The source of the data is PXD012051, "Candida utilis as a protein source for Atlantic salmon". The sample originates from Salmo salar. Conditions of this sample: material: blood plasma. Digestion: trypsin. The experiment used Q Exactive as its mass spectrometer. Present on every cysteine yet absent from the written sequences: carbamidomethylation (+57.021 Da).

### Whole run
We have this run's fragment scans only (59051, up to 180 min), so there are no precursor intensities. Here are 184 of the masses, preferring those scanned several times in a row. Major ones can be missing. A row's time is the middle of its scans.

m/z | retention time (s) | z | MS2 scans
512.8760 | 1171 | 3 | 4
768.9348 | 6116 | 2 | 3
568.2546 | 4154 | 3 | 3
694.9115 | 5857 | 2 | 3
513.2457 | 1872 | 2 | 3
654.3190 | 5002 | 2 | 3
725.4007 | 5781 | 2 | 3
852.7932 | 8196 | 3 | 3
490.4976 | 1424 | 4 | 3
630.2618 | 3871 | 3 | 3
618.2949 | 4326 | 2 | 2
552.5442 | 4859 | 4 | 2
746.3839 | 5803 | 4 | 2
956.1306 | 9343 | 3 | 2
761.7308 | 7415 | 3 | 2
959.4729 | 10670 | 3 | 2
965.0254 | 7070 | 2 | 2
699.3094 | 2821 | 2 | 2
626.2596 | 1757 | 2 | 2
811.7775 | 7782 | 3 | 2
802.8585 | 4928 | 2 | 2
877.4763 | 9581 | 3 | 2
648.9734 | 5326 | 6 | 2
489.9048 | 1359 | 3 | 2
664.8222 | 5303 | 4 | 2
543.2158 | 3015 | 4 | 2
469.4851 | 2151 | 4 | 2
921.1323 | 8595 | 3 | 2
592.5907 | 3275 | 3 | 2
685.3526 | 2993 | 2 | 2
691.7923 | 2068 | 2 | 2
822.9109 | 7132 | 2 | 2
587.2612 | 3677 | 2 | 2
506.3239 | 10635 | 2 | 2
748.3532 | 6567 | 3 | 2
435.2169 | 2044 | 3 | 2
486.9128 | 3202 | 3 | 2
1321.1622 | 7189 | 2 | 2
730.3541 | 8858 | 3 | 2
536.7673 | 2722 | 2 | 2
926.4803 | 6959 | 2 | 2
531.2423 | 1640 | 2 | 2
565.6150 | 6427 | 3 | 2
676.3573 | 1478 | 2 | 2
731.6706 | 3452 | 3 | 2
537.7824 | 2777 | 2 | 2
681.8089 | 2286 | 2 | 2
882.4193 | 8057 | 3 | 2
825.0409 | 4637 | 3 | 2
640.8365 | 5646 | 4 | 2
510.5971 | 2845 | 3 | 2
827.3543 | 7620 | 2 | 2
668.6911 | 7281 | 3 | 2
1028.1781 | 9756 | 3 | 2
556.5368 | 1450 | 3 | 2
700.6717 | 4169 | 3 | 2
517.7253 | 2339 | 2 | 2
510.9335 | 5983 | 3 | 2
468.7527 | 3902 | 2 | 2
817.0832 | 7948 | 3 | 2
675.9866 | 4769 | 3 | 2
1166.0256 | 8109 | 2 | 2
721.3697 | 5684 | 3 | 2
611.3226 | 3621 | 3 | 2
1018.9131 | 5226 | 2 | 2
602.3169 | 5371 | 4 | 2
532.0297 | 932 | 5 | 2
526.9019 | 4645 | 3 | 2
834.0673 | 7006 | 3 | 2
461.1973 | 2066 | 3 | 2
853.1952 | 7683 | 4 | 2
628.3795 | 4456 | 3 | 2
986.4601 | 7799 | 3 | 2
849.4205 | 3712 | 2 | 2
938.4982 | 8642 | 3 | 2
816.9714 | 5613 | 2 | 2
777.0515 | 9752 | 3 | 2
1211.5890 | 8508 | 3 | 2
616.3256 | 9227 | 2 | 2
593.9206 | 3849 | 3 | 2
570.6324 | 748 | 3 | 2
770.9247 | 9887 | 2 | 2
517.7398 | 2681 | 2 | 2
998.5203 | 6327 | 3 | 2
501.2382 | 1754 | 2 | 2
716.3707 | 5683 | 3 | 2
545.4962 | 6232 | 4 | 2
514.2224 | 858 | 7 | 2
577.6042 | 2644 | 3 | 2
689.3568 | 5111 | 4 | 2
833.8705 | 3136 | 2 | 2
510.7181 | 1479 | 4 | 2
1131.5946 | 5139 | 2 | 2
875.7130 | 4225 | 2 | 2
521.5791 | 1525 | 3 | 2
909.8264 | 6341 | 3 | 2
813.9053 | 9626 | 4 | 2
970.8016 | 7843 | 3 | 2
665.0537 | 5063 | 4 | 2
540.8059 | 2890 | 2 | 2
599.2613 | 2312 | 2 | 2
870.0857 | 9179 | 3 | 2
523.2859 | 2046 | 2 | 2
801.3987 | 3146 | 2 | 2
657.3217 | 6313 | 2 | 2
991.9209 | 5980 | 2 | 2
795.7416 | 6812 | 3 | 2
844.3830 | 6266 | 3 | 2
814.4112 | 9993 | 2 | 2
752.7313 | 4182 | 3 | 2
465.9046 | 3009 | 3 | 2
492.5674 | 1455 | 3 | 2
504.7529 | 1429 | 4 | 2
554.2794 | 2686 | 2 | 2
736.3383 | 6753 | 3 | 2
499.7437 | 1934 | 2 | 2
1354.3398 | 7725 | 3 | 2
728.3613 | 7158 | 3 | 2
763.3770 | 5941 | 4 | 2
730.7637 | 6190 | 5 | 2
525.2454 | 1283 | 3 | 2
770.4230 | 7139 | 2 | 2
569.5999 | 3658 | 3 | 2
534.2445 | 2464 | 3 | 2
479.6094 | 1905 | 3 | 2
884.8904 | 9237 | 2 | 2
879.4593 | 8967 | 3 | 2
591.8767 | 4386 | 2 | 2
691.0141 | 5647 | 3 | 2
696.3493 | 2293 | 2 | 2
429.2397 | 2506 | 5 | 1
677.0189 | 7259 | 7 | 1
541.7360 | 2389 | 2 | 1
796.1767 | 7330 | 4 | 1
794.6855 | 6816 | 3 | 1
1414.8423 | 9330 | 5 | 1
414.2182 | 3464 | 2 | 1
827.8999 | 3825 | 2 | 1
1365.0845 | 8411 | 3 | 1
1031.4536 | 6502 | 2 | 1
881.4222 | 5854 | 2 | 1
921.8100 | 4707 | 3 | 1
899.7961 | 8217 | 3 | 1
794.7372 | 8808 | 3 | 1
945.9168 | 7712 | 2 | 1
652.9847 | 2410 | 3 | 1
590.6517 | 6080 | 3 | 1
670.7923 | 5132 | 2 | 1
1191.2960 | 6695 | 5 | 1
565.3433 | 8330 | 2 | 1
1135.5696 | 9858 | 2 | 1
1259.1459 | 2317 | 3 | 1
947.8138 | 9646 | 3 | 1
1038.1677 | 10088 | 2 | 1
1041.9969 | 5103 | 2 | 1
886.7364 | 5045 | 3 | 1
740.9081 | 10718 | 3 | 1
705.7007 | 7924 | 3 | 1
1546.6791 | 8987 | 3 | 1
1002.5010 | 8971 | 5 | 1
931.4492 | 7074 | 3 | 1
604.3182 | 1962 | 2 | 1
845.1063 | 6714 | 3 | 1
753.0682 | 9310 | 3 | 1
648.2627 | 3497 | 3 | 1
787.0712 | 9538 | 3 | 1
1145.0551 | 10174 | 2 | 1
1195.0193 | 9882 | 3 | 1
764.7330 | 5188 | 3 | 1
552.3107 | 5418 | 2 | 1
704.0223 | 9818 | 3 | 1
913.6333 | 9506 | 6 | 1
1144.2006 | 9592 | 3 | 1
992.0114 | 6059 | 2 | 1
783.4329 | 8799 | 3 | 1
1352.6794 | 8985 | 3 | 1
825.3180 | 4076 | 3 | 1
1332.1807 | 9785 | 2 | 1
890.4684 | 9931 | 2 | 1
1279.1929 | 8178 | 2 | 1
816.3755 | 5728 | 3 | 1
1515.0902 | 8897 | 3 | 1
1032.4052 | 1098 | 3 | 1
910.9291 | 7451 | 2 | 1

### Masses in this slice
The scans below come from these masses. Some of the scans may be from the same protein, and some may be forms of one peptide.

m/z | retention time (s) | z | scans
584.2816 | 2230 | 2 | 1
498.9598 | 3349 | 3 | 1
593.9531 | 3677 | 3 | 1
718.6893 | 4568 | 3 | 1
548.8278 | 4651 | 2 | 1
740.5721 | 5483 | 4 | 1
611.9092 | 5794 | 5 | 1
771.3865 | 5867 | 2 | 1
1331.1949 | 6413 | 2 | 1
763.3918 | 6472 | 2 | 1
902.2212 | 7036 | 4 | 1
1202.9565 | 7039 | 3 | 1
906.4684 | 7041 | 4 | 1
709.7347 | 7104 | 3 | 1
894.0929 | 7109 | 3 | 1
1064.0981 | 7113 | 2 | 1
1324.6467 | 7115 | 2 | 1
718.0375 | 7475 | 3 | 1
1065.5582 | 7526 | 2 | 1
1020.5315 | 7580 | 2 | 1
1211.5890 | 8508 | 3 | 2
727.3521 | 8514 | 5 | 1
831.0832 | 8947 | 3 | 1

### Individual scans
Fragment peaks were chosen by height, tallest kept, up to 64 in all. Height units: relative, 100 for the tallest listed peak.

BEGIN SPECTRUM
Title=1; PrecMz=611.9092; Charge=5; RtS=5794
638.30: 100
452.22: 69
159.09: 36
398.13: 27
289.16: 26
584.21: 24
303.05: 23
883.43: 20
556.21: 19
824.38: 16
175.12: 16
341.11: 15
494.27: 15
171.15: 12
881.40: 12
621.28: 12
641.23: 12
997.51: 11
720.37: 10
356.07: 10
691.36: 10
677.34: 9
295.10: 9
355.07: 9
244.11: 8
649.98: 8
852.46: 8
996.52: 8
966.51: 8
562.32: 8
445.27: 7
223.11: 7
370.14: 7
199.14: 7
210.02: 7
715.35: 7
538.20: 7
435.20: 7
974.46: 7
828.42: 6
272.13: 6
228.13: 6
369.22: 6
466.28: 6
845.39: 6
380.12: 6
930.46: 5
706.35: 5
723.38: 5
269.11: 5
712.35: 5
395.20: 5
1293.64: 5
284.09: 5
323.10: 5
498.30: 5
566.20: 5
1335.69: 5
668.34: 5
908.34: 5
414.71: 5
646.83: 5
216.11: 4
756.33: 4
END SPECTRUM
Suggested sequence: VGSHIPEYLLSGLEMHTSLYHESGLSAK
Posterior probability: 90%
Source protein: Apolipoprotein B-100 isoform X1 (apobb.1, A0A1S3M8X5)
Fragment ions: 562.32 -> y6 | 691.36 -> y7 | 828.42 -> y8 | 414.71 -> y8^2 | 646.83 -> y12^2 | 715.35 -> y13^2 | 845.39 -> y15^2 | 930.46 -> y17^2 | 494.27 -> b5 | 720.37 -> b7 | 883.43 -> b8 | 996.52 -> b9 | 974.46 -> y9-17 | 706.35 -> y13-18^2 | 466.28 -> a5 | 395.20 -> int(GSHI)

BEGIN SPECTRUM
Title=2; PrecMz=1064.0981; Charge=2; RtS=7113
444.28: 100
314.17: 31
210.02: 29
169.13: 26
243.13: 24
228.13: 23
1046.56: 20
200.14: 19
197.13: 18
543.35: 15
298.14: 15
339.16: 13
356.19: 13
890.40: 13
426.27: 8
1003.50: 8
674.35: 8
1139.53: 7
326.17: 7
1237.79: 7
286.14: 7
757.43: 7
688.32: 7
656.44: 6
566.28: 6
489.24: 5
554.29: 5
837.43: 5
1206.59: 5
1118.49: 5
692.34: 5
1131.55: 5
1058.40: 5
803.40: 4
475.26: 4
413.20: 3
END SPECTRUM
Suggested sequence: IEAMKDAMLQVQLLVPSIK
Posterior probability: 99%
Source protein: Apolipoprotein B-100 isoform X1 (apobb.1, A0A1S3M8X5)
Fragment ions: 444.28 -> y4 | 543.35 -> y5 | 656.44 -> y6 | 1237.79 -> y11 | 243.13 -> b2 | 314.17 -> b3 | 688.32 -> b6 | 890.40 -> b8 | 1003.50 -> b9 | 1131.55 -> b10 | 566.28 -> b10^2 | 426.27 -> y4-18 | 169.13 -> int(VP-28) | 197.13 -> int(VP) | 200.14 -> int(QV-28) | 228.13 -> int(QV) | 356.19 -> int(QVQ)

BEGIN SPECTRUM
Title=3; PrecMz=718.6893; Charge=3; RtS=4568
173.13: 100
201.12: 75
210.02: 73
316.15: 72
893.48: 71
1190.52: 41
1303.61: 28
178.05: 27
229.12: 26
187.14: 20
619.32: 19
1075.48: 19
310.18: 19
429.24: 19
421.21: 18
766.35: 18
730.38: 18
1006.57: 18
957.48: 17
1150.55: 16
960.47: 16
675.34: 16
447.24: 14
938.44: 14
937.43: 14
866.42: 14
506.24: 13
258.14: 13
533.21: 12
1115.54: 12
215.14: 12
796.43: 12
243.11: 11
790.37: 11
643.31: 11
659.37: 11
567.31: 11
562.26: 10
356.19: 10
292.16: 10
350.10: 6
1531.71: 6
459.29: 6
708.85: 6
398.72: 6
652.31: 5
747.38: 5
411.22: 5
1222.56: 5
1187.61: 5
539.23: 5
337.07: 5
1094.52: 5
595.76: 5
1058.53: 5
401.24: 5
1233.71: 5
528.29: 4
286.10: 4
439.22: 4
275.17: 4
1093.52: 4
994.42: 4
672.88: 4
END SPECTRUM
Suggested sequence: SDM(ox)NSEIQNILPHAEAIQK
Posterior probability: 90%
Source protein: Apolipoprotein B-100 isoform X1 (apobb.1, A0A1S3M8X5)
Fragment ions: 275.17 -> y2 | 459.29 -> y4 | 659.37 -> y6 | 796.43 -> y7 | 398.72 -> y7^2 | 893.48 -> y8 | 447.24 -> y8^2 | 1006.57 -> y9 | 350.10 -> b3 | 258.14 -> y2-17 | 286.10 -> b3-64

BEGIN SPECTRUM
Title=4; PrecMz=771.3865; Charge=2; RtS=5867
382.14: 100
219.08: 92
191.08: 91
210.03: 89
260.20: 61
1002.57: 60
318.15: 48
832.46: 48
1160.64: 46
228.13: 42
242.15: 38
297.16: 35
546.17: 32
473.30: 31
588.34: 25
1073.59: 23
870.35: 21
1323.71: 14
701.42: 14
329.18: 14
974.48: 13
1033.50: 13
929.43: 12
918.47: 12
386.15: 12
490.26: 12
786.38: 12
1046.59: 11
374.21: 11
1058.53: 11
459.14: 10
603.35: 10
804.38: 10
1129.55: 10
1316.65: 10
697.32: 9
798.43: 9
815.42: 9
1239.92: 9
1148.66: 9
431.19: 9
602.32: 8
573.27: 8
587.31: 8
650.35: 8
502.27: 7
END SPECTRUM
Suggested sequence: M(ox)AYSAGLMIDNVLK
Posterior probability: 99%
Source protein: Apolipoprotein B-100 isoform X1 (apobb.1, A0A1S3M8X5)
Fragment ions: 260.20 -> y2 | 473.30 -> y4 | 588.34 -> y5 | 701.42 -> y6 | 832.46 -> y7 | 1002.57 -> y9 | 1073.59 -> y10 | 1160.64 -> y11 | 1323.71 -> y12 | 219.08 -> b2 | 382.14 -> b3 | 318.15 -> b3-64 | 191.08 -> a2 | 242.15 -> int(AGL) | 329.18 -> int(SAGL)

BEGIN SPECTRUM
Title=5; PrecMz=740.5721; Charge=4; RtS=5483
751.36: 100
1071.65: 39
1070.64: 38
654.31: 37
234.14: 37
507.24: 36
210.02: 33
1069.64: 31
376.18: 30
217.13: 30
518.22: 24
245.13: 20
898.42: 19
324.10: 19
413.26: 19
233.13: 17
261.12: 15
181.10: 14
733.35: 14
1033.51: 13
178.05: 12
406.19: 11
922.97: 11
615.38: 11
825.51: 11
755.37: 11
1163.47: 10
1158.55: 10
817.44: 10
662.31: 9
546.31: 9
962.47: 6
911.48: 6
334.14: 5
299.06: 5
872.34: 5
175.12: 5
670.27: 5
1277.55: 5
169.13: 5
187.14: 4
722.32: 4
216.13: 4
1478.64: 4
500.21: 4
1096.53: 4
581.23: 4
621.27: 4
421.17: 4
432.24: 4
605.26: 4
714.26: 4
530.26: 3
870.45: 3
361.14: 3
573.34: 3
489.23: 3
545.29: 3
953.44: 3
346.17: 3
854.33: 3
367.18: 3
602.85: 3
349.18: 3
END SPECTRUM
Suggested sequence: YCTTLQYSDASSHDTAPYFPFTGDSK
Posterior probability: 90%
Source protein: Apolipoprotein B-100 isoform X1 (apobb.1, A0A1S3M8X5)
Fragment ions: 234.14 -> y2 | 406.19 -> y4 | 507.24 -> y5 | 654.31 -> y6 | 751.36 -> y7 | 376.18 -> y7^2 | 1158.55 -> y10 | 324.10 -> b2 | 1277.55 -> b22^2 | 216.13 -> y2-18 | 489.23 -> y5-18 | 733.35 -> y7-18 | 367.18 -> y7-18^2 | 621.27 -> b5-18 | 217.13 -> int(FP-28) | 233.13 -> int(PY-28) | 245.13 -> int(FP) | 261.12 -> int(PY) | 346.17 -> int(PFT) | 361.14 -> int(SDAS) | 421.17 -> int(FTGD) | 518.22 -> int(PFTGD) | 605.26 -> int(PFTGDS)

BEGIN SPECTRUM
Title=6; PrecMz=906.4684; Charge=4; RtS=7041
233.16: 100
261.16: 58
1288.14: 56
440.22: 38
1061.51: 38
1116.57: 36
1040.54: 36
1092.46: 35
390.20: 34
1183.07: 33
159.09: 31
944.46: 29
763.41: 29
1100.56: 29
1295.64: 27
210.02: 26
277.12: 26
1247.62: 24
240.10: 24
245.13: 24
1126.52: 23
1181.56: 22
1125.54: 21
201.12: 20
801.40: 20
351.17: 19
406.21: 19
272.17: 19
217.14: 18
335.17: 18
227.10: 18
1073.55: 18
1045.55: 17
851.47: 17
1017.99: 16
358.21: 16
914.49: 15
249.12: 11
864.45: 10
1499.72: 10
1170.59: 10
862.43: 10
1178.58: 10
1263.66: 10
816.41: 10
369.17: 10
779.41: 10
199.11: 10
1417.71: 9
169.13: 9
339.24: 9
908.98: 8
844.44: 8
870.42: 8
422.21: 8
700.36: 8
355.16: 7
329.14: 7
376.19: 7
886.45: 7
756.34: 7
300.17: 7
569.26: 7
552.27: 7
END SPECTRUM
Suggested sequence: LFEVTSAGVKPIPSLVEDRIDVSECTPFLAGM(ox)K at M+1
Posterior probability: 20%
Alternative assignments: LFEVTSAGVKP(ox)IPSLVEDRIDVSECTPFLAGMK at M+1 [20%]; LFEVTSAGVKPIP(ox)SLVEDRIDVSECTPFLAGMK at M+1 [20%]; something unlisted [40%]
Source protein: Apolipoprotein B-100 isoform X1 (apobb.1, A0A1S3M8X5), if the peptide is right
Fragment ions for the first candidate: 351.17 -> y3 | 422.21 -> y4 | 779.41 -> y7 | 870.42 -> y15^2 | 1295.64 -> y23^2 | 261.16 -> b2 | 390.20 -> b3 | 277.12 -> y2-17 | 358.21 -> y4-64 | 1181.56 -> y21-18^2 | 886.45 -> b9-18 | 233.16 -> a2 | 339.24 -> int(KPI) | 376.19 -> int(FEV)

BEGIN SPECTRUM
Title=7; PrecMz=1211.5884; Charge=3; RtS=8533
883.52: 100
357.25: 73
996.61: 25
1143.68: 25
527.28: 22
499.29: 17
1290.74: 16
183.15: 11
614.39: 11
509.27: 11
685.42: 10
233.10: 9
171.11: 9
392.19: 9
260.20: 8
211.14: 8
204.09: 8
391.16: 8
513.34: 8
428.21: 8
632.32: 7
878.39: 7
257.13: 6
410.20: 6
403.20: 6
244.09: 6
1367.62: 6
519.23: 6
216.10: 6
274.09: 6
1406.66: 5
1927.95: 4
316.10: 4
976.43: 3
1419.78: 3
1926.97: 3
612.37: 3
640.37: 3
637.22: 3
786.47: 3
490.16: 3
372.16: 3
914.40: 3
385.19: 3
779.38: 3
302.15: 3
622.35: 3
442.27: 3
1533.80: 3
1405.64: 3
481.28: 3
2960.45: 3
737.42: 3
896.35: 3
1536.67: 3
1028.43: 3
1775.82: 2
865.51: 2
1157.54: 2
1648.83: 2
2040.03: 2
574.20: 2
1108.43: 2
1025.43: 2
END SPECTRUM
Suggested sequence: GLMTNTDNEVFAHYIFMDNEFFLPTATGVPLK
Posterior probability: 99%
Source protein: Apolipoprotein B-100 isoform X1 (apobb.1, A0A1S3M8X5)
Fragment ions: 260.20 -> y2 | 357.25 -> y3 | 513.34 -> y5 | 614.39 -> y6 | 685.42 -> y7 | 786.47 -> y8 | 883.52 -> y9 | 442.27 -> y9^2 | 996.61 -> y10 | 1143.68 -> y11 | 1290.74 -> y12 | 1419.78 -> y13 | 1926.97 -> y17 | 2040.03 -> y18 | 171.11 -> b2 | 302.15 -> b3 | 403.20 -> b4 | 865.51 -> y9-18 | 385.19 -> b4-18 | 183.15 -> int(LP-28) | 211.14 -> int(LP) | 216.10 -> int(TN) | 233.10 -> int(MT) | 244.09 -> int(NE) | 372.16 -> int(AHY) | 391.16 -> int(NEF) | 428.21 -> int(PTATG) | 490.16 -> int(MDNE) | 519.23 -> int(FAHY) | 527.28 -> int(PTATGV)

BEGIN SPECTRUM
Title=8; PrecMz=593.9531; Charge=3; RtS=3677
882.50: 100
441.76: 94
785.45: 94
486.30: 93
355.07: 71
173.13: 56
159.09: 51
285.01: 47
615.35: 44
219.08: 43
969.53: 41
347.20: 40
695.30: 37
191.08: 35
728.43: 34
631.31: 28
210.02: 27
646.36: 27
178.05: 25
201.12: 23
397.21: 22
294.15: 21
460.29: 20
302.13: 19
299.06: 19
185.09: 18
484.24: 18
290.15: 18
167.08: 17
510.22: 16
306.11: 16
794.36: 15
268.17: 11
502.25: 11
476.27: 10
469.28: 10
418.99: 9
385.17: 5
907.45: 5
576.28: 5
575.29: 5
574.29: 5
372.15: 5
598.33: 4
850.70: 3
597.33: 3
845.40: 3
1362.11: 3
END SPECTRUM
Suggested sequence: TVSDVLDQQVGQTDM(ox)K
Posterior probability: 90%
Source protein: Apolipoprotein B-100 isoform X1 (apobb.1, A0A1S3M8X5)
Fragment ions: 294.15 -> y2 | 510.22 -> y4 | 695.30 -> y6 | 794.36 -> y7 | 201.12 -> b2 | 502.25 -> b5 | 631.31 -> y6-64 | 385.17 -> b4-18 | 484.24 -> b5-18 | 173.13 -> a2

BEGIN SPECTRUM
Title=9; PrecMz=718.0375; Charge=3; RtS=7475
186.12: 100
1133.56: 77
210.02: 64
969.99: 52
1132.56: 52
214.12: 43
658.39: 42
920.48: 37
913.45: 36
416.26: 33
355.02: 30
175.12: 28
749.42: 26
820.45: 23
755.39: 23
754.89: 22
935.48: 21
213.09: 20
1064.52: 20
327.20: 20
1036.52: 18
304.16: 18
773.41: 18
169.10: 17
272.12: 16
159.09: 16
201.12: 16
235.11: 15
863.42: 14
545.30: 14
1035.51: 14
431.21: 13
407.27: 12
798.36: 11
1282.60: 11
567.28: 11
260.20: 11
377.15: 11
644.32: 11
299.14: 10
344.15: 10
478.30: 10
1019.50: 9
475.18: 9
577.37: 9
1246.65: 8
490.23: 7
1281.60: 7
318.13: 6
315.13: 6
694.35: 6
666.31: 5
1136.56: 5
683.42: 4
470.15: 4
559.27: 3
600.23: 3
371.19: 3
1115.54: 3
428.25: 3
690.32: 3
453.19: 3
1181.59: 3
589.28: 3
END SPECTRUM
Suggested sequence: NVITTDIQIPDFDLEAGIR plus a sodium ion in place of a proton (+21.982 Da), site not determined
Posterior probability: 90%
Source protein: Apolipoprotein B-100 isoform X1 (apobb.1, A0A1S3M8X5)
Fragment ions: 175.12 -> y1 | 416.26 -> y4 | 545.30 -> y5 | 658.39 -> y6 | 773.41 -> y7 | 920.48 -> y8 | 1035.51 -> y9 | 1132.56 -> y10 | 913.45 -> y16^2 | 969.99 -> y17^2 | 214.12 -> b2 | 327.20 -> b3 | 428.25 -> b4 | 666.31 -> b6 | 1115.54 -> y10-17 | 186.12 -> a2 | 213.09 -> int(PD) | 371.19 -> int(LEAG) | 453.19 -> int(ITTD(na)) | 475.18 -> int(PDFD)

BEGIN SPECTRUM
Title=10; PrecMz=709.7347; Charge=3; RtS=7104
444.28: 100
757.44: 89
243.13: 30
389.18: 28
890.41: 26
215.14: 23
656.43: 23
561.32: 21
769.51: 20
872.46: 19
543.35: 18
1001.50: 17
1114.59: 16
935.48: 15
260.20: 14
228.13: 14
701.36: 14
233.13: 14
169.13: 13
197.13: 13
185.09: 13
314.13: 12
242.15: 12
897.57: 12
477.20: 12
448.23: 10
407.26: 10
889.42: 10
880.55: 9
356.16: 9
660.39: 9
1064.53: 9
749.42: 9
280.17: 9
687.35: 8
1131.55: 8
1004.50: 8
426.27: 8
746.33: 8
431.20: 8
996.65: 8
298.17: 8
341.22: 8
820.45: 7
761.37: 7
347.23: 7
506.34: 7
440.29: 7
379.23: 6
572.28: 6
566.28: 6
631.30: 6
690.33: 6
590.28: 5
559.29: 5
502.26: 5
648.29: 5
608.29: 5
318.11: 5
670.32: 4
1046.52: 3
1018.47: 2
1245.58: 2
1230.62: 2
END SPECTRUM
The same neutral mass as scan 2, at another charge and at about the same time. Recurring here: scan 2's b2, b8, b10, b10^2, y4, y5 and y6.
Suggested sequence: IEAMKDAMLQVQLLVPSIK
Posterior probability: 99%
Source protein: Apolipoprotein B-100 isoform X1 (apobb.1, A0A1S3M8X5)
Fragment ions: 260.20 -> y2 | 347.23 -> y3 | 444.28 -> y4 | 543.35 -> y5 | 656.43 -> y6 | 769.51 -> y7 | 897.57 -> y8 | 996.65 -> y9 | 243.13 -> b2 | 890.41 -> b8 | 1131.55 -> b10 | 566.28 -> b10^2 | 1230.62 -> b11 | 426.27 -> y4-18 | 880.55 -> y8-17 | 440.29 -> y8-18^2 | 670.32 -> b6-18 | 215.14 -> a2 | 280.17 -> int(PSI-18) | 298.17 -> int(PSI) | 318.11 -> int(DAM) | 341.22 -> int(LQV) | 431.20 -> int(DAML)

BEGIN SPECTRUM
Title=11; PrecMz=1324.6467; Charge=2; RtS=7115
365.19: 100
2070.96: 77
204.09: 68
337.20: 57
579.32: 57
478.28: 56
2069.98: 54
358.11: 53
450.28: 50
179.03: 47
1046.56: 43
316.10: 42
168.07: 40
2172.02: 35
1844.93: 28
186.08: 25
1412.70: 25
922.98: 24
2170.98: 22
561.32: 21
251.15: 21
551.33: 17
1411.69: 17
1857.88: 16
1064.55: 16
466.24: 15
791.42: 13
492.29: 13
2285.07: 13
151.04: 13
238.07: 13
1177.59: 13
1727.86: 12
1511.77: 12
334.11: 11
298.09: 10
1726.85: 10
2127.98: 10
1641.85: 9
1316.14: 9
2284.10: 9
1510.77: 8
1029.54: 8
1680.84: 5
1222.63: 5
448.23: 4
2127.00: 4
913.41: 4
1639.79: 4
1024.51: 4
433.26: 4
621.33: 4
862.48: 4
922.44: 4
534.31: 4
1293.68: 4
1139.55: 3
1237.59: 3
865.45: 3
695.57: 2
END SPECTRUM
Suggested sequence: GGLHITPDMSEVSFMPSAGIEFVAR
Posterior probability: 99%
Source protein: Apolipoprotein B-100 isoform X1 (apobb.1, A0A1S3M8X5)
Fragment ions: 492.29 -> y4 | 621.33 -> y5 | 862.48 -> y8 | 1046.56 -> y10 | 1177.59 -> y11 | 1411.69 -> y13 | 1510.77 -> y14 | 1639.79 -> y15 | 1726.85 -> y16 | 2069.98 -> y19 | 2170.98 -> y20 | 2284.10 -> y21 | 365.19 -> b4 | 478.28 -> b5 | 579.32 -> b6 | 922.44 -> b9 | 1237.59 -> b12 | 1857.88 -> b18 | 1029.54 -> y10-17 | 561.32 -> b6-18 | 337.20 -> a4 | 450.28 -> a5 | 551.33 -> a6 | 1316.14 -> precursor-17^2 | 1412.70 -> y13 iso1 | 1511.77 -> y14 iso1 | 1727.86 -> y16 iso1

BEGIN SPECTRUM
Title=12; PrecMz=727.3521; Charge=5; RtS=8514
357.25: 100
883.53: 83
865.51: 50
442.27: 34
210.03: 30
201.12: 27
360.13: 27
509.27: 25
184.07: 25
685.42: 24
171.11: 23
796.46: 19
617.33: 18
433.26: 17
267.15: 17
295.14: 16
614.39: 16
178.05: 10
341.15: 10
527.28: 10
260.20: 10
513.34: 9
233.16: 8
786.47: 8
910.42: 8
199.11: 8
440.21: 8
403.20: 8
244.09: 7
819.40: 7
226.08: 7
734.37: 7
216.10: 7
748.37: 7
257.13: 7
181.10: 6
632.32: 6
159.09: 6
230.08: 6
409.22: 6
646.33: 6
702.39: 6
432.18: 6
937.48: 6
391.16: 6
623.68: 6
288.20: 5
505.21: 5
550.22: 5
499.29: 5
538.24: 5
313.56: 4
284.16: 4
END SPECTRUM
Same neutral mass as scan 7, in a different charge state and at about the same time. Recurring here: that scan's y2, y3, y5, y6, y7, y8, y9 and y9^2.
Suggested sequence: GLMTNTDNEVFAHYIFMDNEFFLPTATGVPLK
Posterior probability: 90%
Source protein: Apolipoprotein B-100 isoform X1 (apobb.1, A0A1S3M8X5)
Fragment ions: 260.20 -> y2 | 357.25 -> y3 | 513.34 -> y5 | 614.39 -> y6 | 685.42 -> y7 | 786.47 -> y8 | 883.53 -> y9 | 442.27 -> y9^2 | 171.11 -> b2 | 403.20 -> b4 | 865.51 -> y9-18 | 433.26 -> y9-18^2 | 181.10 -> int(PT-18) | 199.11 -> int(PT) | 216.10 -> int(TN) | 226.08 -> int(NE-18) | 230.08 -> int(DN) | 244.09 -> int(NE) | 267.15 -> int(FF-28) | 295.14 -> int(FF) | 391.16 -> int(NEF) | 527.28 -> int(PTATGV)

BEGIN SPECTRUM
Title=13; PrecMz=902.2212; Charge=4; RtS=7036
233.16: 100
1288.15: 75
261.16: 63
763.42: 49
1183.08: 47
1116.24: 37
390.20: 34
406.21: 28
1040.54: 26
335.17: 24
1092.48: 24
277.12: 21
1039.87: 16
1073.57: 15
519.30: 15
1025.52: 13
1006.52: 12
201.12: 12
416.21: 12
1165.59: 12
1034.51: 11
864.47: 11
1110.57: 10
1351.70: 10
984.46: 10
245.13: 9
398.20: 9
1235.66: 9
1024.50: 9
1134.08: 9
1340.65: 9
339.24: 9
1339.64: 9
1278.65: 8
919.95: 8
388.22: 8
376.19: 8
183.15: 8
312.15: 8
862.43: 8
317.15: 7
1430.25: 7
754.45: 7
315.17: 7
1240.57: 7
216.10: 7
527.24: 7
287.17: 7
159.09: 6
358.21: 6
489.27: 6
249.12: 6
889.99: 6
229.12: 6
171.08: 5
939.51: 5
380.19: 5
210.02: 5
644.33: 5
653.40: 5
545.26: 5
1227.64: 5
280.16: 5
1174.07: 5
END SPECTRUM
Suggested sequence: LFEVTSAGVKPIPSLVEDRIDVSECTPFLAGMK
Posterior probability: 99%
Source protein: Apolipoprotein B-100 isoform X1 (apobb.1, A0A1S3M8X5)
Fragment ions: 335.17 -> y3 | 406.21 -> y4 | 519.30 -> y5 | 763.42 -> y7 | 864.47 -> y8 | 1024.50 -> y9 | 1240.57 -> y11 | 1339.64 -> y12 | 862.43 -> y15^2 | 919.95 -> y16^2 | 984.46 -> y17^2 | 1351.70 -> y24^2 | 1039.87 -> y29^3 | 261.16 -> b2 | 390.20 -> b3 | 489.27 -> b4 | 1174.07 -> y21-17^2 | 1278.65 -> y23-18^2 | 233.16 -> a2 | 201.12 -> int(VT) | 216.10 -> int(SAG) | 229.12 -> int(EV) | 245.13 -> int(PF) | 249.12 -> int(FE-28) | 277.12 -> int(FE) | 315.17 -> int(SAGV) | 317.15 -> int(TSAG) | 339.24 -> int(KPI) | 358.21 -> int(PFL) | 376.19 -> int(FEV)

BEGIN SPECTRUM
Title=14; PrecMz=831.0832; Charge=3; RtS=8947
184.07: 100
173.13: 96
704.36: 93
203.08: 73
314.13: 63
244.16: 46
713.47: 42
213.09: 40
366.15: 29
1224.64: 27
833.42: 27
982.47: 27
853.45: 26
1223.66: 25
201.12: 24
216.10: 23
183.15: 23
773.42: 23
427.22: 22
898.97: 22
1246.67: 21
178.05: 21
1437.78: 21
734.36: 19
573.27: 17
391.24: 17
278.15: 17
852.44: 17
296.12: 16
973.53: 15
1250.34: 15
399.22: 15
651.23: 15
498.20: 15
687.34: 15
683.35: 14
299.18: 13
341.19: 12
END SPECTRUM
Suggested sequence: MAYSAGLMIDNVLKMFPTDLMK at M+2
Posterior probability: 80%
Alternative assignments: MAYSAGLMIDN(deam)VLKMFPTDLMK at M+1 [10%]
Source protein: Apolipoprotein B-100 isoform X1 (apobb.1, A0A1S3M8X5)
Fragment ions for the first candidate: 278.15 -> y2 | 391.24 -> y3 | 704.36 -> y6 | 982.47 -> y8 | 1223.66 -> y10 | 203.08 -> b2 | 366.15 -> b3 | 687.34 -> y6-17 | 833.42 -> y7-18 | 216.10 -> int(SAG) | 296.12 -> int(PTD-18) | 314.13 -> int(PTD) | 427.22 -> int(PTDL)

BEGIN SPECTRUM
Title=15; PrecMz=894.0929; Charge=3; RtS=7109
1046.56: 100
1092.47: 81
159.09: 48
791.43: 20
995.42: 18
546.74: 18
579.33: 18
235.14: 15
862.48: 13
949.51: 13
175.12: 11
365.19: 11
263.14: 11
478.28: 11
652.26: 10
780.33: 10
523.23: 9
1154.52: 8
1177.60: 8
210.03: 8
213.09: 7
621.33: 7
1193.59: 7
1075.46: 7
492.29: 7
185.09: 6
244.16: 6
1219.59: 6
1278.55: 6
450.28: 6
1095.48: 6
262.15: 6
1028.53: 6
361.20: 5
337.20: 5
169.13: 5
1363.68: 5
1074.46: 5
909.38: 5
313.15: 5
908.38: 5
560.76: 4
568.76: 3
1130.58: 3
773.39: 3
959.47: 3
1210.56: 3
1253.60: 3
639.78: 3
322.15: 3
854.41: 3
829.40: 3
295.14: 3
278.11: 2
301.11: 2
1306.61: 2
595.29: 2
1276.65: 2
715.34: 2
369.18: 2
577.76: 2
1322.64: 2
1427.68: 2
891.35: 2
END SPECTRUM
Compared with scan 11, the neutral mass is about 31.98 Da heavier. Shared peaks include scan 11's b4, b5, b6, y4, y5, y8 and y10.
Suggested sequence: GGLHITPDM(ox)SEVSFM(ox)PSAGIEFVAR
Posterior probability: 99%
Source protein: Apolipoprotein B-100 isoform X1 (apobb.1, A0A1S3M8X5)
Fragment ions: 175.12 -> y1 | 492.29 -> y4 | 621.33 -> y5 | 791.43 -> y7 | 862.48 -> y8 | 949.51 -> y9 | 1046.56 -> y10 | 1193.59 -> y11 | 1427.68 -> y13 | 365.19 -> b4 | 478.28 -> b5 | 579.33 -> b6 | 1154.52 -> b11 | 577.76 -> b11^2 | 1253.60 -> b12 | 1028.53 -> y10-18 | 1322.64 -> y12-18 | 773.39 -> b8-18 | 568.76 -> b11-18^2 | 337.20 -> a4 | 450.28 -> a5 | 313.15 -> int(PSAG)

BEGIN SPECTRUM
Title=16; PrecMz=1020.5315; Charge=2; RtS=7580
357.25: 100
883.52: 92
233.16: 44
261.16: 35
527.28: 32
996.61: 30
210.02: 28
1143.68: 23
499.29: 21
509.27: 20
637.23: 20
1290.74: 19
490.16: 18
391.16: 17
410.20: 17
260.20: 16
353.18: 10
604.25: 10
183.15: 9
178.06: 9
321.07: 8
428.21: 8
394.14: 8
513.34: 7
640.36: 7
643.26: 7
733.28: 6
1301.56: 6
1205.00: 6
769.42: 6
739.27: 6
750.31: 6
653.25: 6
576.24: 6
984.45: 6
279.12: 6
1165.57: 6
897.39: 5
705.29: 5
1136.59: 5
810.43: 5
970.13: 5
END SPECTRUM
Against scan 12, this peptide measures about 1592.68 Da lighter. Shared peaks include scan 12's y2, y3, y5 and y9.
Suggested sequence: IFMDNEFFLPTATGVPLK
Posterior probability: 90%
Source protein: Apolipoprotein B-100 isoform X1 (apobb.1, A0A1S3M8X5)
Fragment ions: 260.20 -> y2 | 357.25 -> y3 | 513.34 -> y5 | 883.52 -> y9 | 996.61 -> y10 | 1143.68 -> y11 | 1290.74 -> y12 | 261.16 -> b2 | 750.31 -> b6 | 604.25 -> b5-17 | 733.28 -> b6-17 | 233.16 -> a2 | 279.12 -> int(FM) | 391.16 -> int(NEF) | 394.14 -> int(FMD) | 428.21 -> int(PTATG) | 490.16 -> int(MDNE) | 527.28 -> int(PTATGV)

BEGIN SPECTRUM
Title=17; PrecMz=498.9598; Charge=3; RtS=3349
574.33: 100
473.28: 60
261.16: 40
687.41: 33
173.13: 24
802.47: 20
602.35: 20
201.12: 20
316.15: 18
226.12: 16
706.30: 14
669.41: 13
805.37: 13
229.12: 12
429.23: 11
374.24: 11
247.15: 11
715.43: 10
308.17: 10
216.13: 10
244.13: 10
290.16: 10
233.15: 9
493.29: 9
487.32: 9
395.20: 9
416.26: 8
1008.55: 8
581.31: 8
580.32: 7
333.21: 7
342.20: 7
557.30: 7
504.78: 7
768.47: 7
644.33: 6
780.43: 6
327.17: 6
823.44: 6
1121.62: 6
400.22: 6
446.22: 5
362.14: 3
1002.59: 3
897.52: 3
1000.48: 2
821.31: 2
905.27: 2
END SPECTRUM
Suggested sequence: GKGIHSISIDLINK
Posterior probability: 99%
Source protein: Apolipoprotein B-100 isoform X1 (apobb.1, A0A1S3M8X5)
Fragment ions: 261.16 -> y2 | 374.24 -> y3 | 487.32 -> y4 | 602.35 -> y5 | 715.43 -> y6 | 802.47 -> y7 | 1002.59 -> y9 | 493.29 -> b5 | 247.15 -> b5^2 | 580.32 -> b6 | 780.43 -> b8 | 1008.55 -> b10 | 504.78 -> b10^2 | 1121.62 -> b11 | 244.13 -> y2-17 | 226.12 -> b3-17 | 308.17 -> int(GIH) | 316.15 -> int(SID) | 342.20 -> int(IDL) | 395.20 -> int(GIHS) | 429.23 -> int(ISID)
Further peaks fit a co-eluting peptide: SKETMEVLTGQIR, 3+, precursor 497.93. Ions: 216.13 -> b2 | 416.26 -> y3 | 446.22 -> b4 | 473.28 -> y4 | 574.33 -> y5 | 687.41 -> y6 | 706.30 -> b6 | 805.37 -> b7

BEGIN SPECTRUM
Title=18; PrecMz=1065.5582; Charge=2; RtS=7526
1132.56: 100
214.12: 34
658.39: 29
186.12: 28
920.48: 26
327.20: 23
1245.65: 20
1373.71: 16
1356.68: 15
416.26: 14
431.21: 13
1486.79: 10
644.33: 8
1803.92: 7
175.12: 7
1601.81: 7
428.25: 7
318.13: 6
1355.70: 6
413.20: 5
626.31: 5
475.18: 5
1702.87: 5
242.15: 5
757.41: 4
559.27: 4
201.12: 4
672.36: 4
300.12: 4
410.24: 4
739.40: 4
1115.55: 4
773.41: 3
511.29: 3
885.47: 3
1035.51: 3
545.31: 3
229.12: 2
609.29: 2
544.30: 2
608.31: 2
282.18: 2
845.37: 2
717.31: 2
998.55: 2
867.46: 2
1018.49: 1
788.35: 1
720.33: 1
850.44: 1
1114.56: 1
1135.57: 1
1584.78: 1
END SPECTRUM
Against scan 9, this peptide measures about 21.99 Da lighter. Recurring here: scan 9's y1, y4, y5, y6, y7, y8, y9 and y10. Moved by the same mass: scan 9's b6 to 644.33.
Suggested sequence: NVITTDIQIPDFDLEAGIR
Posterior probability: 99%
Source protein: Apolipoprotein B-100 isoform X1 (apobb.1, A0A1S3M8X5)
Fragment ions: 175.12 -> y1 | 416.26 -> y4 | 545.31 -> y5 | 658.39 -> y6 | 773.41 -> y7 | 920.48 -> y8 | 1035.51 -> y9 | 1132.56 -> y10 | 1245.65 -> y11 | 1373.71 -> y12 | 1486.79 -> y13 | 1601.81 -> y14 | 1702.87 -> y15 | 1803.92 -> y16 | 214.12 -> b2 | 327.20 -> b3 | 428.25 -> b4 | 644.33 -> b6 | 757.41 -> b7 | 885.47 -> b8 | 998.55 -> b9 | 1018.49 -> y9-17 | 1114.56 -> y10-18 | 1115.55 -> y10-17 | 1355.70 -> y12-18 | 1356.68 -> y12-17 | 1584.78 -> y14-17 | 410.24 -> b4-18 | 511.29 -> b5-18 | 626.31 -> b6-18 | 739.40 -> b7-18 | 867.46 -> b8-18 | 186.12 -> a2 | 201.12 -> int(DI-28) | 229.12 -> int(DI) | 242.15 -> int(IQ) | 300.12 -> int(TTD-18) | 318.13 -> int(TTD) | 431.21 -> int(ITTD) | 475.18 -> int(PDFD) | 717.31 -> int(PDFDLE)

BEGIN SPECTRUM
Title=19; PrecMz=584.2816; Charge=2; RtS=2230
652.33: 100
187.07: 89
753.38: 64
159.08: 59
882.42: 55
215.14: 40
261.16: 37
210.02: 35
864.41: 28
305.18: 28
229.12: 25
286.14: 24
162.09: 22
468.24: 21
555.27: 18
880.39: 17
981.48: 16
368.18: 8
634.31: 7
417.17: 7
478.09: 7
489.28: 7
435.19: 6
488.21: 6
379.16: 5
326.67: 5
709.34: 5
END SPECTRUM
Suggested sequence: DAVETPSYSAK
Posterior probability: 99%
Source protein: Apolipoprotein B-100 isoform X1 (apobb.1, A0A1S3M8X5)
Fragment ions: 305.18 -> y3 | 468.24 -> y4 | 555.27 -> y5 | 652.33 -> y6 | 326.67 -> y6^2 | 753.38 -> y7 | 882.42 -> y8 | 981.48 -> y9 | 187.07 -> b2 | 286.14 -> b3 | 634.31 -> y6-18 | 368.18 -> y7-18^2 | 864.41 -> y8-18 | 159.08 -> a2 | 229.12 -> int(VE) | 435.19 -> int(PSYS)

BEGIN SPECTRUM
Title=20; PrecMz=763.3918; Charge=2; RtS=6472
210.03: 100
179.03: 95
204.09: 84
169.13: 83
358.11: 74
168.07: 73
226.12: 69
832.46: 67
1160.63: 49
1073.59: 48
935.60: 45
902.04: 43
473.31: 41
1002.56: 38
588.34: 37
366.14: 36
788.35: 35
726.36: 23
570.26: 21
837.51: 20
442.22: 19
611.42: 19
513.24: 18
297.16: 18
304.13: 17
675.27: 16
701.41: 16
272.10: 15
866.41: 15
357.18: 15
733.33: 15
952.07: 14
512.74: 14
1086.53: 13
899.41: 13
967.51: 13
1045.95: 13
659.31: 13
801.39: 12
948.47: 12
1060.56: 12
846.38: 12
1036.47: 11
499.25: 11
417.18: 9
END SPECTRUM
Against scan 4, the neutral mass is about 15.99 Da lighter. Shared peaks include that scan's y4, y5, y6, y7, y9, y10 and y11. Moved by the same mass: that scan's b3 to 366.14.
Suggested sequence: MAYSAGLMIDNVLK
Posterior probability: 99%
Source protein: Apolipoprotein B-100 isoform X1 (apobb.1, A0A1S3M8X5)
Fragment ions: 473.31 -> y4 | 588.34 -> y5 | 701.41 -> y6 | 832.46 -> y7 | 1002.56 -> y9 | 1073.59 -> y10 | 1160.63 -> y11 | 366.14 -> b3

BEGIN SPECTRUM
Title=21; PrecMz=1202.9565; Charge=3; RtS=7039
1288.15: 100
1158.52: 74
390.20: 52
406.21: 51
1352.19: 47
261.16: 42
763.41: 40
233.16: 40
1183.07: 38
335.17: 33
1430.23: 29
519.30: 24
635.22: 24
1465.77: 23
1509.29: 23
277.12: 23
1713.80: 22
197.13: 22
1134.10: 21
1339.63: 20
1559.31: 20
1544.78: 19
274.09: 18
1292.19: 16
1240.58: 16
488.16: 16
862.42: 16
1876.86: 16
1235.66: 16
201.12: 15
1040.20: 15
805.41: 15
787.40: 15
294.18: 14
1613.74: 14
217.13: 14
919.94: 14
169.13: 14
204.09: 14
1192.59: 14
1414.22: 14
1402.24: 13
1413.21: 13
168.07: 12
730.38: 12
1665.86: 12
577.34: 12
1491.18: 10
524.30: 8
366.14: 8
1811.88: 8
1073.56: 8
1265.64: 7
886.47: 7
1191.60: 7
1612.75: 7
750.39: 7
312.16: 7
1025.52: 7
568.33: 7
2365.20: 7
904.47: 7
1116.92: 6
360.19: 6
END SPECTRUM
Suggested sequence: no confident match

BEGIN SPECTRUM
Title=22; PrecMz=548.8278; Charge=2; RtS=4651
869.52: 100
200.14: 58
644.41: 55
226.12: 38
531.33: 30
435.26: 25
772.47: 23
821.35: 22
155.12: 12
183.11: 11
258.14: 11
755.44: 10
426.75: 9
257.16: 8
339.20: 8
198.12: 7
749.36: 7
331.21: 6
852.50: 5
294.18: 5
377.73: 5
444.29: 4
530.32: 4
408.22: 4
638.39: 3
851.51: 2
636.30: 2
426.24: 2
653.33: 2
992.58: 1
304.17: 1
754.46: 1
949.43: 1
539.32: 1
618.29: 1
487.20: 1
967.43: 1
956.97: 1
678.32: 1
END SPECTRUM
Suggested sequence: NIPQLSLVGR
Posterior probability: 99%
Source protein: Apolipoprotein B-100 isoform X1 (apobb.1, A0A1S3M8X5)
Fragment ions: 331.21 -> y3 | 444.29 -> y4 | 531.33 -> y5 | 644.41 -> y6 | 772.47 -> y7 | 869.52 -> y8 | 435.26 -> y8^2 | 257.16 -> y5-18^2 | 754.46 -> y7-18 | 755.44 -> y7-17 | 377.73 -> y7-18^2 | 851.51 -> y8-18 | 852.50 -> y8-17 | 426.75 -> y8-17^2 | 200.14 -> a2 | 198.12 -> int(PQ-28) | 226.12 -> int(PQ) | 339.20 -> int(IPQ) | 426.24 -> int(PQLS) | 539.32 -> int(PQLSL) | 638.39 -> int(PQLSLV)

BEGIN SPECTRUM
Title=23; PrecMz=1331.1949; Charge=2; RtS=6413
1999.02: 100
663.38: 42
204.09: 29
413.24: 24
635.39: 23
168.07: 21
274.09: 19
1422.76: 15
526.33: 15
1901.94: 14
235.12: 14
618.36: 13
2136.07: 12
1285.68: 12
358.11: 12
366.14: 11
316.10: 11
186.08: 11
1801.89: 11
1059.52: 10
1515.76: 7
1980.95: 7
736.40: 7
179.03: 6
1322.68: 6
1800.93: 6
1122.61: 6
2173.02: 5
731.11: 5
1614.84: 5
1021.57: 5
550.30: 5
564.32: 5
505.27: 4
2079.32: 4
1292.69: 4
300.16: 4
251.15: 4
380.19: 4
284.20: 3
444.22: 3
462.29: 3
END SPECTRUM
Suggested sequence: LAVELHPTGEVTEYTATIGYEIVR
Posterior probability: 99%
Source protein: Apolipoprotein B-100 isoform X1 (apobb.1, A0A1S3M8X5)
Fragment ions: 736.40 -> y6 | 1021.57 -> y9 | 1122.61 -> y10 | 1285.68 -> y11 | 1515.76 -> y13 | 1614.84 -> y14 | 1800.93 -> y16 | 1901.94 -> y17 | 1999.02 -> y18 | 2136.07 -> y19 | 284.20 -> b3 | 413.24 -> b4 | 526.33 -> b5 | 663.38 -> b6 | 1059.52 -> y19-18^2 | 635.39 -> a6 | 1322.68 -> precursor-17^2 | 235.12 -> int(HP) | 251.15 -> int(LH) | 300.16 -> int(AVE) | 380.19 -> int(ELH)

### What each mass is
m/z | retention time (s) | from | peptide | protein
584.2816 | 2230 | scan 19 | DAVETPSYSAK | apobb.1
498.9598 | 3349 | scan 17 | GKGIHSISIDLINK | apobb.1
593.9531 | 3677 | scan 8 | TVSDVLDQQVGQTDM(ox)K | apobb.1
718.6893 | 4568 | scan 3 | SDM(ox)NSEIQNILPHAEAIQK | apobb.1
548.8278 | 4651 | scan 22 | NIPQLSLVGR | apobb.1
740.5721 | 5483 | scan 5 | YCTTLQYSDASSHDTAPYFPFTGDSK | apobb.1
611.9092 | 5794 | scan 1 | VGSHIPEYLLSGLEMHTSLYHESGLSAK | apobb.1
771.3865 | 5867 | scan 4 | M(ox)AYSAGLMIDNVLK | apobb.1
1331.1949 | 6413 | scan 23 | LAVELHPTGEVTEYTATIGYEIVR | apobb.1
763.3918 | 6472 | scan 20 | MAYSAGLMIDNVLK | apobb.1
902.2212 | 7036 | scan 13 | LFEVTSAGVKPIPSLVEDRIDVSECTPFLAGMK | apobb.1
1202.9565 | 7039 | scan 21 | no label | -
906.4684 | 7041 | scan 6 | LFEVTSAGVKPIPSLVEDRIDVSECTPFLAGM(ox)K at M+1 (only a guess) | apobb.1, if the peptide is right
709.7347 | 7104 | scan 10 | IEAMKDAMLQVQLLVPSIK | apobb.1
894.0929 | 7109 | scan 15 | GGLHITPDM(ox)SEVSFM(ox)PSAGIEFVAR | apobb.1
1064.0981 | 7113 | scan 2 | IEAMKDAMLQVQLLVPSIK | apobb.1
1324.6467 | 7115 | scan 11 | GGLHITPDMSEVSFMPSAGIEFVAR | apobb.1
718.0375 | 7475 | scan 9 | NVITTDIQIPDFDLEAGIR + a sodium ion in place of a proton (+21.982 Da) (site open) | apobb.1
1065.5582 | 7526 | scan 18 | NVITTDIQIPDFDLEAGIR | apobb.1
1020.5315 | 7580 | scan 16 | IFMDNEFFLPTATGVPLK | apobb.1
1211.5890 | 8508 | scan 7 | GLMTNTDNEVFAHYIFMDNEFFLPTATGVPLK | apobb.1
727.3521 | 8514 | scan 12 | GLMTNTDNEVFAHYIFMDNEFFLPTATGVPLK | apobb.1
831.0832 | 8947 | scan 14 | MAYSAGLMIDNVLKMFPTDLMK at M+2 (uncertain) | apobb.1

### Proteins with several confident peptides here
- Scans 1, 2, 3, 4, 5, 7, 8, 9, 10, 11, 12, 13, 14, 15, 16, 17, 18, 19, 20, 22 and 23: 16 peptides of Apolipoprotein B-100 isoform X1 (apobb.1, A0A1S3M8X5). These scans cover residues 770-823, 836-888, 916-998, 1035-1053, 1063-1086, 1089-1107, 1156-1190 and 1334-1344 of its 3630 residues. Scan 6 may belong here too.